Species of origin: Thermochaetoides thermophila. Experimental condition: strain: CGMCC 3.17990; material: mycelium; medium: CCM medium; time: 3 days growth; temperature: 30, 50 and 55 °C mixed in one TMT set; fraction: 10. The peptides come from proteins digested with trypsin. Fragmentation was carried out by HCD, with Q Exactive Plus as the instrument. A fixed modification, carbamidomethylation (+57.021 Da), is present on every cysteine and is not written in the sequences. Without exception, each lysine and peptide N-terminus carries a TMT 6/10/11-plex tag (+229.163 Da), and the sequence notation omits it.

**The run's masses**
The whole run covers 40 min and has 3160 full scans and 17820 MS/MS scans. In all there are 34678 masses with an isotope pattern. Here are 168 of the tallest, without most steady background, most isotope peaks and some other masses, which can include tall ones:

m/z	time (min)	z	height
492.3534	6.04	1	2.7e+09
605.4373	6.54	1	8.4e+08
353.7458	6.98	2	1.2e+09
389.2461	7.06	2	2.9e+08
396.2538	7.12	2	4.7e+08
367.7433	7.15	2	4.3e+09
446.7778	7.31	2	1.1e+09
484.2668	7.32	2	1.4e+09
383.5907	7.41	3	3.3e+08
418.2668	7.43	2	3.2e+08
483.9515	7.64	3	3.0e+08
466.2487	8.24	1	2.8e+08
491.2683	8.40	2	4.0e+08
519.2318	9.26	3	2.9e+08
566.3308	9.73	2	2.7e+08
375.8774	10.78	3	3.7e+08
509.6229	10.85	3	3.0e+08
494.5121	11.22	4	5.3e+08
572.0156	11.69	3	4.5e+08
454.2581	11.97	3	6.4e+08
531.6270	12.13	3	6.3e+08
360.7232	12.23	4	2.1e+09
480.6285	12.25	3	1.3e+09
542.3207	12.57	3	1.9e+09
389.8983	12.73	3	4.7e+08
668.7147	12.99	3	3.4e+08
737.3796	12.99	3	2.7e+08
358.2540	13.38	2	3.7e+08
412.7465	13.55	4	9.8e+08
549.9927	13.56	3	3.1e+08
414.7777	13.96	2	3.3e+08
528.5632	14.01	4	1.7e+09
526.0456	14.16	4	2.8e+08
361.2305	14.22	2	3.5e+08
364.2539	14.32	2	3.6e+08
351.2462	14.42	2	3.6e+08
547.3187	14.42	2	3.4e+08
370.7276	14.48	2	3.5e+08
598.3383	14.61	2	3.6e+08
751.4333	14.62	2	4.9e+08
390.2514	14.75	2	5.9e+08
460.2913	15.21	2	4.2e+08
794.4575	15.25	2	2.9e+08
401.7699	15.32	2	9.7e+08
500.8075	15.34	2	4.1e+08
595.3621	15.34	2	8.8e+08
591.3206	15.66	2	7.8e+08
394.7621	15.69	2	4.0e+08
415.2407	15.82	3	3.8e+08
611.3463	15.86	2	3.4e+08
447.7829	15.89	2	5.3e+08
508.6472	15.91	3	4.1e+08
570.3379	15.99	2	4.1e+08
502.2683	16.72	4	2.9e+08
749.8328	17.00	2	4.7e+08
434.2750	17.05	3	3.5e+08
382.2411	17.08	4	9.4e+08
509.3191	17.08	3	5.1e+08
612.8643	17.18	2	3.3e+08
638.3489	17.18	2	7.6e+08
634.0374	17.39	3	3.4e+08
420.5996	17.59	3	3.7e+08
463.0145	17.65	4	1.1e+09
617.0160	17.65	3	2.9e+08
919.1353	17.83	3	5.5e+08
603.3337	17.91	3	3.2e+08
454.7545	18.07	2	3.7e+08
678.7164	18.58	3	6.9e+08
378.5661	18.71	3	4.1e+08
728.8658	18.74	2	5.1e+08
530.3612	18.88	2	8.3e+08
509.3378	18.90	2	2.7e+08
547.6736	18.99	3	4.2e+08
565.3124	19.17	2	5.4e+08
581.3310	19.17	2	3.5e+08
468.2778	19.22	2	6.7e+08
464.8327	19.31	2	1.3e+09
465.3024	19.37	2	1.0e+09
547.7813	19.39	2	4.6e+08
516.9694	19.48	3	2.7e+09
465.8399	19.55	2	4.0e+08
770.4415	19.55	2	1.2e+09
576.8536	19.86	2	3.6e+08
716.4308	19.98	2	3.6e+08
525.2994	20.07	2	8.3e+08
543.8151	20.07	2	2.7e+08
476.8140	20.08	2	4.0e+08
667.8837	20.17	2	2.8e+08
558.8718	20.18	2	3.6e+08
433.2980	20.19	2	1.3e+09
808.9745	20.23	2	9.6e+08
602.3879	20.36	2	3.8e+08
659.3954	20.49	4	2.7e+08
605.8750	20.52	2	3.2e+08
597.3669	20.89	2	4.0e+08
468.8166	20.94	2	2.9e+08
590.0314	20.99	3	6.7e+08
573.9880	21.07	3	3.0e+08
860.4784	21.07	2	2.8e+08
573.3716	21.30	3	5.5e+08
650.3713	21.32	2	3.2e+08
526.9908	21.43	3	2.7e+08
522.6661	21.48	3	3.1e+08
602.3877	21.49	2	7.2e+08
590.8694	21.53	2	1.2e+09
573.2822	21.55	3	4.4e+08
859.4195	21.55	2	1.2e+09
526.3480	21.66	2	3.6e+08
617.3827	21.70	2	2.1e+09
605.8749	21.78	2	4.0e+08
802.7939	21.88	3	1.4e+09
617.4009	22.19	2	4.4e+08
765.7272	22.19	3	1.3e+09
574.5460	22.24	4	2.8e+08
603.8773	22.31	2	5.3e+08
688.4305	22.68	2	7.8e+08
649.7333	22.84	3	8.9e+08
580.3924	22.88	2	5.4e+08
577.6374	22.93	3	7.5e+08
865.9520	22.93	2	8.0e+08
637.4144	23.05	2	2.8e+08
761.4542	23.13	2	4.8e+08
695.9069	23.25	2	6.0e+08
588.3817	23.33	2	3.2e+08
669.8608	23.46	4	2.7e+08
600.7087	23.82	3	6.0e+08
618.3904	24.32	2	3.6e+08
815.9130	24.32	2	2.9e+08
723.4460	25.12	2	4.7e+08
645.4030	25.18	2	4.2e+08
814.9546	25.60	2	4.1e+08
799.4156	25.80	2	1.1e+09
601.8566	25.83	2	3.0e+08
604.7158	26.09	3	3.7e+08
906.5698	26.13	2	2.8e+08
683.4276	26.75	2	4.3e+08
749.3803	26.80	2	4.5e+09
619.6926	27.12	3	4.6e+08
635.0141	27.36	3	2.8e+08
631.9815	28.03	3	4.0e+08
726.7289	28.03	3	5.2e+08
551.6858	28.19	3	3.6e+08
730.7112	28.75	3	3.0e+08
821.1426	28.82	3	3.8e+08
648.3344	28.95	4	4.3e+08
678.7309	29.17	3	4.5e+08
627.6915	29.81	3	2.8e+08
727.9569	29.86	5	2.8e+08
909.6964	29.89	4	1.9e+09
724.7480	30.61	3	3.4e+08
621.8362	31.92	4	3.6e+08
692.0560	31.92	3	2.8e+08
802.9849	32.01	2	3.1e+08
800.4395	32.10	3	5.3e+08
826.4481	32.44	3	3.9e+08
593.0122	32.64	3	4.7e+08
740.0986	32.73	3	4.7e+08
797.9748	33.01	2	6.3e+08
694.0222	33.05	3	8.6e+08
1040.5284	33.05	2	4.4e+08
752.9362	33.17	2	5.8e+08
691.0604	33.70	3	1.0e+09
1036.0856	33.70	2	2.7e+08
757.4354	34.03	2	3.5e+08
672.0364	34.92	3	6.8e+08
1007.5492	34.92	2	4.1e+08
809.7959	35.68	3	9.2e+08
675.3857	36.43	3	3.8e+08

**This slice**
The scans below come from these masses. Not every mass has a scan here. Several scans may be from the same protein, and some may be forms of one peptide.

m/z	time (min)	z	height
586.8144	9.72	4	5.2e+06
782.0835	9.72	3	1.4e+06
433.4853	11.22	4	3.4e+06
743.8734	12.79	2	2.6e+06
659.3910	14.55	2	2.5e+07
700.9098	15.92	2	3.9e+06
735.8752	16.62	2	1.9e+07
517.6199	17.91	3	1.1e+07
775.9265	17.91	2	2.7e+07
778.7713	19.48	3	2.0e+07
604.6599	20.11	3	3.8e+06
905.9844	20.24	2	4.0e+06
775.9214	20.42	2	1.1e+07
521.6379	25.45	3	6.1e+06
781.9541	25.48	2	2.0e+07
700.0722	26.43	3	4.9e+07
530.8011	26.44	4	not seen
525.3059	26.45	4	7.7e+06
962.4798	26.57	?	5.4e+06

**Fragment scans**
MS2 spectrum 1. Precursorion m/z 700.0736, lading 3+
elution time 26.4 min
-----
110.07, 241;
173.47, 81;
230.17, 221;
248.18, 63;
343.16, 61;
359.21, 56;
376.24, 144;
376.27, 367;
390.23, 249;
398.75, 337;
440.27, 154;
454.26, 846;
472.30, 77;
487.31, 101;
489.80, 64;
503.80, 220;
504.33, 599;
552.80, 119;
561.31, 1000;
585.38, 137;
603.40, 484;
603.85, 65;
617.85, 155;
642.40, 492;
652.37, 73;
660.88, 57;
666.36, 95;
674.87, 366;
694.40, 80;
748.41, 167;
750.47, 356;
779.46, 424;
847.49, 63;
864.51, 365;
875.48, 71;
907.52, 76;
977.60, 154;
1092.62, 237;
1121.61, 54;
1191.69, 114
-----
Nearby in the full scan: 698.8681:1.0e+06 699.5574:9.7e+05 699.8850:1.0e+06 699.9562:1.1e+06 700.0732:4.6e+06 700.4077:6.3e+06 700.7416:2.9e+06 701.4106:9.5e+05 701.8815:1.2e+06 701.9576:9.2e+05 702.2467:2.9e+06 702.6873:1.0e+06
First choice: ELLGHQVDLNFVQK (99%)
Ions assigned: 110.07 [immonium H], 230.17 [intact tag], 343.16 [int. QVD], 359.21 [b1], 376.27 [y1], 390.23 [b5^2], 454.26 [b6^2], 472.30 [b2], 487.31 [y2-NH3], 503.80 [b7^2], 504.33 [y2], 552.80 [b8-NH3^2], 561.31 [b8^2], 585.38 [b3], 603.40 [y3], 617.85 [b9^2], 642.40 [b4], 666.36 [b10-NH3^2], 674.87 [b10^2], 694.40 [precursor-NH3^3], 748.41 [b11^2], 750.47 [y4], 779.46 [b5], 847.49 [y5-NH3], 864.51 [y5], 907.52 [b6], 977.60 [y6], 1092.62 [y7], 1121.61 [b8], 1191.69 [y8]

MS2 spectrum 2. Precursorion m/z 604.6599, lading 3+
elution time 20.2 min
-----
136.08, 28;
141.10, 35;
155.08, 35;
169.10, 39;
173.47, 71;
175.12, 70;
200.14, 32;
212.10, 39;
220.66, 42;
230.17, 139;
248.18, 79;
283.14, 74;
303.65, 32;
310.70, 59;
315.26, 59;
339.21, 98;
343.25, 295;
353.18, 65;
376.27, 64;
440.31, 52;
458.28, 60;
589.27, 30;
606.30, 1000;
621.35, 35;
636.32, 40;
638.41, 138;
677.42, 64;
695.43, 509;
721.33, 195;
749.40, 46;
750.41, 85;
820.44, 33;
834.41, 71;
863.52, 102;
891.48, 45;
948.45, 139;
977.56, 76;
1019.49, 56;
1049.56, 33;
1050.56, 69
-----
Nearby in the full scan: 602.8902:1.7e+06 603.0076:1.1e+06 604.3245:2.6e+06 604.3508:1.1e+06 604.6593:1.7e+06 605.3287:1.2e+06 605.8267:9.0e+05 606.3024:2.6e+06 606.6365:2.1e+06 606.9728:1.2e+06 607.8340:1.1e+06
First choice: LPPTGPANIDPNYGR via the M+1 peak (99%)
Ions assigned: 136.08 [immonium Y], 141.10 [int. PA-CO], 155.08 [int. GP], 169.10 [int. PA], 175.12 [y1], 212.10 [int. PN], 230.17 [intact tag], 283.14 [int. PAN], 303.65 [y5^2], 315.26 [a1], 343.25 [b1], 353.18 [int. PPTG], 440.31 [b2], 589.27 [y5-NH3], 606.30 [y5], 638.41 [b4], 677.42 [b5-H2O], 695.43 [b5], 721.33 [y6], 834.41 [y7], 863.52 [b7], 948.45 [y8], 977.56 [b8], 1019.49 [y9]

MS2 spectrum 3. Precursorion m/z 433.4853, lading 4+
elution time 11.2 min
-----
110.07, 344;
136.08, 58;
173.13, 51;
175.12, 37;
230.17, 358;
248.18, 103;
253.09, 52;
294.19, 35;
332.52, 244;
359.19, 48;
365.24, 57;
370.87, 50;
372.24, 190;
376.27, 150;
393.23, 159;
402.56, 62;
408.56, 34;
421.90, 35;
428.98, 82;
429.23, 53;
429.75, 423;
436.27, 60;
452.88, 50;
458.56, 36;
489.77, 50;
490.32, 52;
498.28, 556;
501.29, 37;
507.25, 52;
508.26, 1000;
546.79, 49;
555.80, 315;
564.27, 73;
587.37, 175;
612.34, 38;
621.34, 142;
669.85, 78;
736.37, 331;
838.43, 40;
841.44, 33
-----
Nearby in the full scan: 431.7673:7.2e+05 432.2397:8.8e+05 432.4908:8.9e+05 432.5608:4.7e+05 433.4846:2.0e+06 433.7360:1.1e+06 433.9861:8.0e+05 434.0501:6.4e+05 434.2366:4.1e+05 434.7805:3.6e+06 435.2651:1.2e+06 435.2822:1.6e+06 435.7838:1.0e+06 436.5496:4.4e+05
First choice: YDLDHDRPNK (99%)
Ions assigned: 110.07 [immonium H], 136.08 [immonium Y], 230.17 [intact tag], 253.09 [int. DH], 294.19 [y3^2], 332.52 [y6^3], 365.24 [a1], 370.87 [y7^3], 372.24 [y4^2], 376.27 [y1], 393.23 [b1], 408.56 [y8^3], 428.98 [precursor-H2O^4], 429.23 [precursor-NH3^4], 429.75 [y5^2], 489.77 [y6-NH3^2], 490.32 [y2], 498.28 [y6^2], 508.26 [b2], 546.79 [y7-H2O^2], 555.80 [y7^2], 564.27 [b7-NH3^2], 587.37 [y3], 612.34 [y8^2], 621.34 [b3], 669.85 [y9^2], 736.37 [b4]

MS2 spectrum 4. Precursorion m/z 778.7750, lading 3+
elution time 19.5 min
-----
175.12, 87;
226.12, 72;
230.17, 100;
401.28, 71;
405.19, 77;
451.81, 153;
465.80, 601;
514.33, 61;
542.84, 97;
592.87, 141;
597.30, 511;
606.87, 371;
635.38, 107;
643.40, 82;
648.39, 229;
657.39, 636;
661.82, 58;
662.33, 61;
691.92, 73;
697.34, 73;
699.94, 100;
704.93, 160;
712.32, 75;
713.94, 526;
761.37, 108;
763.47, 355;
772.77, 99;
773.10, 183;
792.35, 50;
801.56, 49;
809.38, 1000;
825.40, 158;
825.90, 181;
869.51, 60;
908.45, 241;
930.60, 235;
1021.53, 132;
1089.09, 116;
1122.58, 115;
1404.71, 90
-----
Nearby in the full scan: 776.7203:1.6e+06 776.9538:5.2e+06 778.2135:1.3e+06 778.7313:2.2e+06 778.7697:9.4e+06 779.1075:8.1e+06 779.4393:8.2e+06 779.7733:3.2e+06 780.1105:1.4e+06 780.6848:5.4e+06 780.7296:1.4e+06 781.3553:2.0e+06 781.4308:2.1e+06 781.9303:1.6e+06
First choice: TKLEPGQTLVPDASTYR (99%)
Ions assigned: 175.12 [y1], 230.17 [intact tag], 401.28 [b3^2], 405.19 [y7^2], 465.80 [b4^2], 514.33 [b5^2], 542.84 [b6^2], 597.30 [y5], 606.87 [b7^2], 648.39 [b8-H2O^2], 657.39 [b8^2], 704.93 [b9-H2O^2], 712.32 [y6], 713.94 [b9^2], 763.47 [b10^2], 772.77 [precursor-H2O^3], 773.10 [precursor-NH3^3], 792.35 [y7-NH3], 801.56 [b3], 809.38 [y7], 869.51 [b12^2], 908.45 [y8], 930.60 [b4], 1021.53 [y9], 1122.58 [y10], 1404.71 [y13]

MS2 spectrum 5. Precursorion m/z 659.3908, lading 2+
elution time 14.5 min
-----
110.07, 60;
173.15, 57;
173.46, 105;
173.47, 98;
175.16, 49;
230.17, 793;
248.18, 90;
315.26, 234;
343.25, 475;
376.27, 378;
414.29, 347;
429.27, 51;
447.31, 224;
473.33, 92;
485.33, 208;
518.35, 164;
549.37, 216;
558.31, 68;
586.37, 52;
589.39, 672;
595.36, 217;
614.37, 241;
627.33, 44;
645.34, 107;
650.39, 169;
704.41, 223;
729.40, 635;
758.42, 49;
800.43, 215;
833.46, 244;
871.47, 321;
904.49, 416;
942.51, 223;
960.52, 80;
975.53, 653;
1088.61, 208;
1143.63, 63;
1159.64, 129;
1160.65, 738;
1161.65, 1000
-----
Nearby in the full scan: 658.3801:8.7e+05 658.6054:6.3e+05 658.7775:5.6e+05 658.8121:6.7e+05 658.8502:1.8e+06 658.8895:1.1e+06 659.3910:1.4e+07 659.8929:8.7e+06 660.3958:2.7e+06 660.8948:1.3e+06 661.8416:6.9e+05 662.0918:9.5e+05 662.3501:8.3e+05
First choice: LAAEDAAAK (99%)
Ions assigned: 230.17 [intact tag], 315.26 [a1], 343.25 [b1], 376.27 [y1], 414.29 [b2], 447.31 [y2], 485.33 [b3], 518.35 [y3], 586.37 [a4], 589.39 [y4], 614.37 [b4], 650.39 [precursor-H2O^2], 704.41 [y5], 729.40 [b5], 800.43 [b6], 833.46 [y6], 871.47 [b7], 904.49 [y7], 942.51 [b8], 975.53 [y8]

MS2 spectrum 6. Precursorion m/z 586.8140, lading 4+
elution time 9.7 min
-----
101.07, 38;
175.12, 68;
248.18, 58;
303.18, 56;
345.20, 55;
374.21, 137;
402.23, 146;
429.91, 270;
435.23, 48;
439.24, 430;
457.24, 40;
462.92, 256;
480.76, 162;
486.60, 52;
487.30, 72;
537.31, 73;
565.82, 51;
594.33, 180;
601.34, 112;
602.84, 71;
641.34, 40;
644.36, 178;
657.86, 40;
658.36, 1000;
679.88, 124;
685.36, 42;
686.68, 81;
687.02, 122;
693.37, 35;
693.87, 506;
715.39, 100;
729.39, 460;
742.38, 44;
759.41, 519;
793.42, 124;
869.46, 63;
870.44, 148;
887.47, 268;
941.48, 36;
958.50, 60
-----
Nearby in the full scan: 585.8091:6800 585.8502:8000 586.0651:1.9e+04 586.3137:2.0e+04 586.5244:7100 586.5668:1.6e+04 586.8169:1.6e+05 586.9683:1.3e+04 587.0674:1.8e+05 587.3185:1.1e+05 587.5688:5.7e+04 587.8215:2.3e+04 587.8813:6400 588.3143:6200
First choice: N[Deamidated]GRPAPHLGGQAAQTGNLAQR (99%)
Ions assigned: 101.07 [immonium Q], 175.12 [y1], 303.18 [y2], 345.20 [b1], 374.21 [y3], 435.23 [y8-H2O^2], 439.24 [b11^3], 462.92 [b12^3], 480.76 [b7^2], 486.60 [b13^3], 487.30 [y4], 537.31 [b8^2], 565.82 [b9^2], 594.33 [b10^2], 601.34 [y5], 641.34 [y6-NH3], 658.36 [y6], 685.36 [b12-NH3^2], 693.87 [b12^2], 729.39 [b13^2], 742.38 [y7-NH3], 759.41 [y7], 793.42 [b14^2], 869.46 [y8-H2O], 870.44 [y8-NH3], 887.47 [y8], 941.48 [y9-NH3], 958.50 [y9]

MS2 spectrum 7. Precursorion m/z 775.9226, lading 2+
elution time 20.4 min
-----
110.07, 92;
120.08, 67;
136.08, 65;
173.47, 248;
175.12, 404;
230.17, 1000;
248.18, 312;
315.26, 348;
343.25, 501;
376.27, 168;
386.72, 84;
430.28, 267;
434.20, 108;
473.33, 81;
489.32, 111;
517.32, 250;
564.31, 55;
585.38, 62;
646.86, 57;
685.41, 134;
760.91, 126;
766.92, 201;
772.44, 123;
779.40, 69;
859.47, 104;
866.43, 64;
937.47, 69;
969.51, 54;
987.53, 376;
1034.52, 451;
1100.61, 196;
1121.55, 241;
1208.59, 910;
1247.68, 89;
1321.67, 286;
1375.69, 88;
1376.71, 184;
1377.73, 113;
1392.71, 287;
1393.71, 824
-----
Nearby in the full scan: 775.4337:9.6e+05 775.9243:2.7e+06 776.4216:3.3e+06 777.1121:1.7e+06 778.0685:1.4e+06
First choice: ISSPASSQIFER (99%)
Ions assigned: 120.08 [immonium F], 175.12 [y1], 230.17 [intact tag], 315.26 [a1], 343.25 [b1], 430.28 [b2], 434.20 [y3-NH3], 489.32 [a3], 517.32 [b3], 564.31 [y4], 685.41 [b5], 766.92 [precursor-H2O^2], 772.44 [b6], 779.40 [y6], 859.47 [b7], 866.43 [y7], 937.47 [y8], 969.51 [b8-H2O], 987.53 [b8], 1034.52 [y9], 1100.61 [b9], 1121.55 [y10], 1208.59 [y11], 1247.68 [b10]

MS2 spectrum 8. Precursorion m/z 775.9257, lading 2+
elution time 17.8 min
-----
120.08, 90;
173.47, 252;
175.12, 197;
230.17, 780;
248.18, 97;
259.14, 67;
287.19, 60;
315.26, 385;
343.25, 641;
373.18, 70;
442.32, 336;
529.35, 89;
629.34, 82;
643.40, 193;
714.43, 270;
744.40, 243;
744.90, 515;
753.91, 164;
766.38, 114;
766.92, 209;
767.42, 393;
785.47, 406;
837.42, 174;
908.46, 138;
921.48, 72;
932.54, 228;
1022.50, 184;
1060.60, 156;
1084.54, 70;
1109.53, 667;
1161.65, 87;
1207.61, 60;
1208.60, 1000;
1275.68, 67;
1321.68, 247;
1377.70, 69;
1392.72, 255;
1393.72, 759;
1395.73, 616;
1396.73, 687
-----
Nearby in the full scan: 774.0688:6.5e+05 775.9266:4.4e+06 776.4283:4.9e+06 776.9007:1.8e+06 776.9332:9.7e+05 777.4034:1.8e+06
First choice: IVSNAAFQTNTR (99%)
Ions assigned: 120.08 [immonium F], 175.12 [y1], 230.17 [intact tag], 259.14 [y2-NH3], 315.26 [a1], 343.25 [b1], 373.18 [y3-NH3], 442.32 [b2], 529.35 [b3], 643.40 [b4], 714.43 [b5], 766.38 [y6], 766.92 [precursor-H2O^2], 767.42 [precursor-NH3^2], 785.47 [b6], 837.42 [y7], 908.46 [y8], 932.54 [b7], 1022.50 [y9], 1060.60 [b8], 1109.53 [y10], 1161.65 [b9], 1208.60 [y11], 1275.68 [b10]

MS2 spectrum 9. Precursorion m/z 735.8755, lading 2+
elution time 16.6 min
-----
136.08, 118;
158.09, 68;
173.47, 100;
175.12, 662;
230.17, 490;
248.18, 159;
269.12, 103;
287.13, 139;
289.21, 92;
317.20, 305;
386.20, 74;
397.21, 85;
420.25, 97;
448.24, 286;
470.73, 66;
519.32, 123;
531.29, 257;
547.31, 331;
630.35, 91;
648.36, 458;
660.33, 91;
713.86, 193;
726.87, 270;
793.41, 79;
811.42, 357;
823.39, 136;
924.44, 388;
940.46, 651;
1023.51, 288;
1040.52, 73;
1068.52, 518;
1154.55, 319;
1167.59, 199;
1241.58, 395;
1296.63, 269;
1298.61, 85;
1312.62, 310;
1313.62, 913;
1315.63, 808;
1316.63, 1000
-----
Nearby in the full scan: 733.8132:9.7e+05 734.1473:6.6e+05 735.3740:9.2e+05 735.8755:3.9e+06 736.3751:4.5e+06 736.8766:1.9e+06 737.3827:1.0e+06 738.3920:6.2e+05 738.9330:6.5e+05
First choice: SMVTYEQVER (99%)
Ions assigned: 136.08 [immonium Y], 158.09 [y1-NH3], 175.12 [y1], 230.17 [intact tag], 287.13 [y2-NH3], 289.21 [a1], 317.20 [b1], 386.20 [y3-NH3], 420.25 [a2], 448.24 [b2], 519.32 [a3], 531.29 [y4], 547.31 [b3], 630.35 [b4-H2O], 648.36 [b4], 660.33 [y5], 726.87 [precursor-H2O^2], 793.41 [b5-H2O], 811.42 [b5], 823.39 [y6], 924.44 [y7], 940.46 [b6], 1023.51 [y8], 1040.52 [a7], 1068.52 [b7], 1154.55 [y9], 1167.59 [b8], 1296.63 [b9]

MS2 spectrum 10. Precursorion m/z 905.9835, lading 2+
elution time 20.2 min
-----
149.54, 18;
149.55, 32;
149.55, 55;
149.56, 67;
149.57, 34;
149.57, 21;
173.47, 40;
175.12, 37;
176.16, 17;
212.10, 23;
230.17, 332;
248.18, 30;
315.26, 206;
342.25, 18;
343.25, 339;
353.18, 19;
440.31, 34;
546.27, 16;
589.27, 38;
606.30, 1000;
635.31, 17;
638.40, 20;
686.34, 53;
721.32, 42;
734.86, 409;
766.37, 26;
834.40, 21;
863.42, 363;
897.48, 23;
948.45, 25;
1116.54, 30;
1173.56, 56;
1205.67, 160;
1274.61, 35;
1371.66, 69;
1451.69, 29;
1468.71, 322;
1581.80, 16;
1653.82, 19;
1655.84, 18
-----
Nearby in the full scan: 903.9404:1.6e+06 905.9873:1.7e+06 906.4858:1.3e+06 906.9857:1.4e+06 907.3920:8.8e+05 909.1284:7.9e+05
First choice: LPPTGPANIDPNYGR (99%)
Ions assigned: 175.12 [y1], 212.10 [int. PN], 230.17 [intact tag], 315.26 [a1], 343.25 [b1], 353.18 [int. PPTG], 440.31 [b2], 589.27 [y5-NH3], 606.30 [y5], 638.40 [b4], 686.34 [y13^2], 721.32 [y6], 734.86 [y14^2], 834.40 [y7], 948.45 [y8], 1116.54 [y10], 1173.56 [y11], 1205.67 [b10], 1274.61 [y12], 1371.66 [y13], 1451.69 [y14-NH3], 1468.71 [y14]

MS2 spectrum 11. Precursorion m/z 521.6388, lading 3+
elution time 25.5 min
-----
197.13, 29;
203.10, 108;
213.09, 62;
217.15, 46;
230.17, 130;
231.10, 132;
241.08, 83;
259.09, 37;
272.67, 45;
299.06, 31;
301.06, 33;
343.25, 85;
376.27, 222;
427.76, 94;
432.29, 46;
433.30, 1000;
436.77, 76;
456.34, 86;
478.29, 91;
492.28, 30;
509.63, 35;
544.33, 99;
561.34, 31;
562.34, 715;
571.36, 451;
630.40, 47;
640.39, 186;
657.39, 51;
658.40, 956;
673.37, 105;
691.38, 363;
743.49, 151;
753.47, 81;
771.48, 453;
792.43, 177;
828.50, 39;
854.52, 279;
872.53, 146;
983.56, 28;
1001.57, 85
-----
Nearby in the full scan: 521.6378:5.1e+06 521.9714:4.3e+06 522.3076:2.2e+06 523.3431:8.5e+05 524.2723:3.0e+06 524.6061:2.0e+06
First choice: LIDSLTEEGK (99%)
Ions assigned: 203.10 [int. TE-CO], 213.09 [int. TE-H2O], 217.15 [y2^2], 230.17 [intact tag], 231.10 [int. TE], 241.08 [int. EE-H2O], 259.09 [int. EE], 272.67 [y3-H2O^2], 343.25 [b1], 376.27 [y1], 433.30 [y2], 456.34 [b2], 544.33 [y3-H2O], 562.34 [y3], 571.36 [b3], 630.40 [a4], 640.39 [b4-H2O], 658.40 [b4], 673.37 [y4-H2O], 691.38 [y4], 743.49 [a5], 753.47 [b5-H2O], 771.48 [b5], 792.43 [y5], 854.52 [b6-H2O], 872.53 [b6], 983.56 [b7-H2O], 1001.57 [b7]

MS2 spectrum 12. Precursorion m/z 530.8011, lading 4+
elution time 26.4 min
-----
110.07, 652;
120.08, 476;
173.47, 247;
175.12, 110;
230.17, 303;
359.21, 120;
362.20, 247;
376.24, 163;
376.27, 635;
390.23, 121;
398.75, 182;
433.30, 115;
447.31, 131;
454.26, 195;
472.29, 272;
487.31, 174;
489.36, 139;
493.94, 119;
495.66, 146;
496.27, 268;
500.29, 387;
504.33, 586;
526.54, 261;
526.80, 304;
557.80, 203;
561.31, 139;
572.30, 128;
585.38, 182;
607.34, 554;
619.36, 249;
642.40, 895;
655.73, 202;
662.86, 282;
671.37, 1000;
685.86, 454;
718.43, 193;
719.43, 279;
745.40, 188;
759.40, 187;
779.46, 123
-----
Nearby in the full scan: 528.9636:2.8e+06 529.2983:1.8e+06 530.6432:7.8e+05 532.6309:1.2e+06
Compared with scan 1, the neutral mass is about 21.98 Da heavier. Shared peaks include scan 1's b2, b3, b4, b5, b5^2, b6^2, y1 and y2. Moved by the same mass, divided by the ion's charge: that scan's b8^2 to 572.30, b10^2 to 685.86, b11^2 to 759.40.
First choice: ELLGHQVDLNFVQK and a sodium ion in place of a proton (+21.982 Da), position not fixed by the fragments (90%)
Ions assigned: 110.07 [immonium H], 120.08 [immonium F], 230.17 [intact tag], 359.21 [b1], 376.27 [y1], 390.23 [b5^2], 454.26 [b6^2], 472.29 [b2], 487.31 [y2-NH3], 504.33 [y2], 526.54 [precursor-NH3^4], 526.80 [precursor-NH3^4+i], 557.80 [y7^2], 572.30 [b8^2], 585.38 [b3], 607.34 [y8^2], 642.40 [b4], 662.86 [y9-NH3^2], 671.37 [y9^2], 685.86 [b10^2], 759.40 [b11^2], 779.46 [b5]

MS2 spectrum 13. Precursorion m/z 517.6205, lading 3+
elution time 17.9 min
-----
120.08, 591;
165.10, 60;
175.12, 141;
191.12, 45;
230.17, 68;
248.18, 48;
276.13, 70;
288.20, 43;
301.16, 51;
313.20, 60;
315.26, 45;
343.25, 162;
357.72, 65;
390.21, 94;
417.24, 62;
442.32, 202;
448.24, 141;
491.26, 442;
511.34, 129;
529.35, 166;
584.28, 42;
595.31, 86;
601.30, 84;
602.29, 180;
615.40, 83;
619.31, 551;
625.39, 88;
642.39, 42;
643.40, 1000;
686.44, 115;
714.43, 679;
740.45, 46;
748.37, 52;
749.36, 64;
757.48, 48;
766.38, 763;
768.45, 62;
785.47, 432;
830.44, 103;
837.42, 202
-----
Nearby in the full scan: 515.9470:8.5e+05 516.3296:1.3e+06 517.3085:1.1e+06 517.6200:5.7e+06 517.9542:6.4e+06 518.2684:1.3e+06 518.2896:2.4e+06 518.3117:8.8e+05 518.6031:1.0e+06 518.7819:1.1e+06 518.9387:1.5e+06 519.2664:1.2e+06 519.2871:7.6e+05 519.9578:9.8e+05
The same neutral mass as scan 8, at another charge and at about the same time. The peaks in common include that scan's b2, b3, b4, b5, b6, y1, y6 and y7.
First choice: IVSNAAFQTNTR (99%)
Ions assigned: 120.08 [immonium F], 175.12 [y1], 230.17 [intact tag], 276.13 [int. FQ], 301.16 [y5-H2O^2], 315.26 [a1], 343.25 [b1], 390.21 [y3], 442.32 [b2], 491.26 [y4], 511.34 [b3-H2O], 529.35 [b3], 601.30 [y5-H2O], 602.29 [y5-NH3], 615.40 [a4], 619.31 [y5], 625.39 [b4-H2O], 643.40 [b4], 686.44 [a5], 714.43 [b5], 748.37 [y6-H2O], 749.36 [y6-NH3], 757.48 [a6], 766.38 [y6], 768.45 [b6-NH3], 785.47 [b6], 837.42 [y7]

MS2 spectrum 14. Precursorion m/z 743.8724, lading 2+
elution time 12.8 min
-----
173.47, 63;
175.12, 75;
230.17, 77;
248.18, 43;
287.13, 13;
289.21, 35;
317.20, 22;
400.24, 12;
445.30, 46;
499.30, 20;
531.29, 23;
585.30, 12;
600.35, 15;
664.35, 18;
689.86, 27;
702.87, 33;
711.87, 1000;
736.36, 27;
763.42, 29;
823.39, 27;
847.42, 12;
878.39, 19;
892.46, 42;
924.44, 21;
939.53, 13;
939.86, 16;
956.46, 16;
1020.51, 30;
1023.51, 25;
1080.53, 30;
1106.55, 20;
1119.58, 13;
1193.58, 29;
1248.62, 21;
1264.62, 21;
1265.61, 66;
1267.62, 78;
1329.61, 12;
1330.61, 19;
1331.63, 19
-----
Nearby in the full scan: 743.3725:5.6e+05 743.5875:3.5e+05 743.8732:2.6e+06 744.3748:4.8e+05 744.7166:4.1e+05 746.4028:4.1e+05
Relative to scan 9, this peptide measures about 15.99 Da heavier. The peaks in common include that scan's b1, y1, y4, y6, y7 and y8. Shifted by that mass: scan 9's b4 to 664.35, b6 to 956.46.
First choice: SM[Oxidation]VTYEQVER (90%)
Ions assigned: 175.12 [y1], 230.17 [intact tag], 287.13 [y2-NH3], 289.21 [a1], 317.20 [b1], 400.24 [b2-CH4SO], 499.30 [b3-CH4SO], 531.29 [y4], 600.35 [b4-CH4SO], 664.35 [b4], 711.87 [precursor-CH4SO^2], 763.42 [b5-CH4SO], 823.39 [y6], 892.46 [b6-CH4SO], 924.44 [y7], 956.46 [b6], 1020.51 [b7-CH4SO], 1023.51 [y8], 1106.55 [y9-CH4SO], 1119.58 [b8-CH4SO], 1248.62 [b9-CH4SO]

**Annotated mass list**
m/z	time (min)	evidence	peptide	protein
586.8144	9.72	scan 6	N[Deamidated]GRPAPHLGGQAAQTGNLAQR	LsmAD domain-containing protein (G0S224)
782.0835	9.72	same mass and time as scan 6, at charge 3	N[Deamidated]GRPAPHLGGQAAQTGNLAQR	LsmAD domain-containing protein (G0S224)
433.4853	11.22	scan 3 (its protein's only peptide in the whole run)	YDLDHDRPNK	DUF8035 domain-containing protein (G0S1L1) (rests on one peptide)
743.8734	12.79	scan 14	SM[Oxidation]VTYEQVER	Phenylalanine--tRNA ligase alpha subunit (G0S6W7)
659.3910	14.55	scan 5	LAAEDAAAK	Uncharacterized protein (G0SAQ6)
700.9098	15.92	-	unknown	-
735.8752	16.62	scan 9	SMVTYEQVER	Phenylalanine--tRNA ligase alpha subunit (G0S6W7)
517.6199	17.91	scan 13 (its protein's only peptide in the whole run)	IVSNAAFQTNTR	Importin N-terminal domain-containing protein (G0SFF4) (rests on one peptide)
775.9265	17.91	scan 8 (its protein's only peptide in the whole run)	IVSNAAFQTNTR	Importin N-terminal domain-containing protein (G0SFF4) (rests on one peptide)
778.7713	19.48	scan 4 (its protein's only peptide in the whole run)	TKLEPGQTLVPDASTYR	Putative ribosome assembly protein (G0SFZ7) (rests on one peptide)
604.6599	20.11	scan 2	LPPTGPANIDPNYGR via the M+1 peak	LsmAD domain-containing protein (G0S224)
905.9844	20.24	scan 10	LPPTGPANIDPNYGR	LsmAD domain-containing protein (G0S224)
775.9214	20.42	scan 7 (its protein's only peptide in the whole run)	ISSPASSQIFER	Uncharacterized protein (G0SE46) (rests on one peptide)
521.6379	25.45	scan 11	LIDSLTEEGK	Uncharacterized protein (G0SAQ6)
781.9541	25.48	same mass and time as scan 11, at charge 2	LIDSLTEEGK	Uncharacterized protein (G0SAQ6)
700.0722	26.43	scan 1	ELLGHQVDLNFVQK	Phenylalanine--tRNA ligase alpha subunit (G0S6W7)
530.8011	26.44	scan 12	ELLGHQVDLNFVQK plus a sodium ion in place of a proton (+21.982 Da), site not determined	Phenylalanine--tRNA ligase alpha subunit (G0S6W7)
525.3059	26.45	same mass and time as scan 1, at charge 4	ELLGHQVDLNFVQK	Phenylalanine--tRNA ligase alpha subunit (G0S6W7)
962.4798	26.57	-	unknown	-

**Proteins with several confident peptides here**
- Scans 1, 9, 12 and 14: 2 peptides of Phenylalanine--tRNA ligase alpha subunit (CTHT_0027130, G0S6W7, Chaetomium thermophilum). These scans cover residues 51-60 and 470-483 of its 492 residues.
- Scans 2, 6 and 10: 2 peptides of LsmAD domain-containing protein (CTHT_0015730, G0S224, Chaetomium thermophilum). These scans cover residues 658-678 and 702-716 of its 1092 residues.
- Scans 5 and 11: 2 peptides of Uncharacterized protein (CTHT_0043130, G0SAQ6, Chaetomium thermophilum). These scans cover residues 561-569 and 641-650 of its 1294 residues.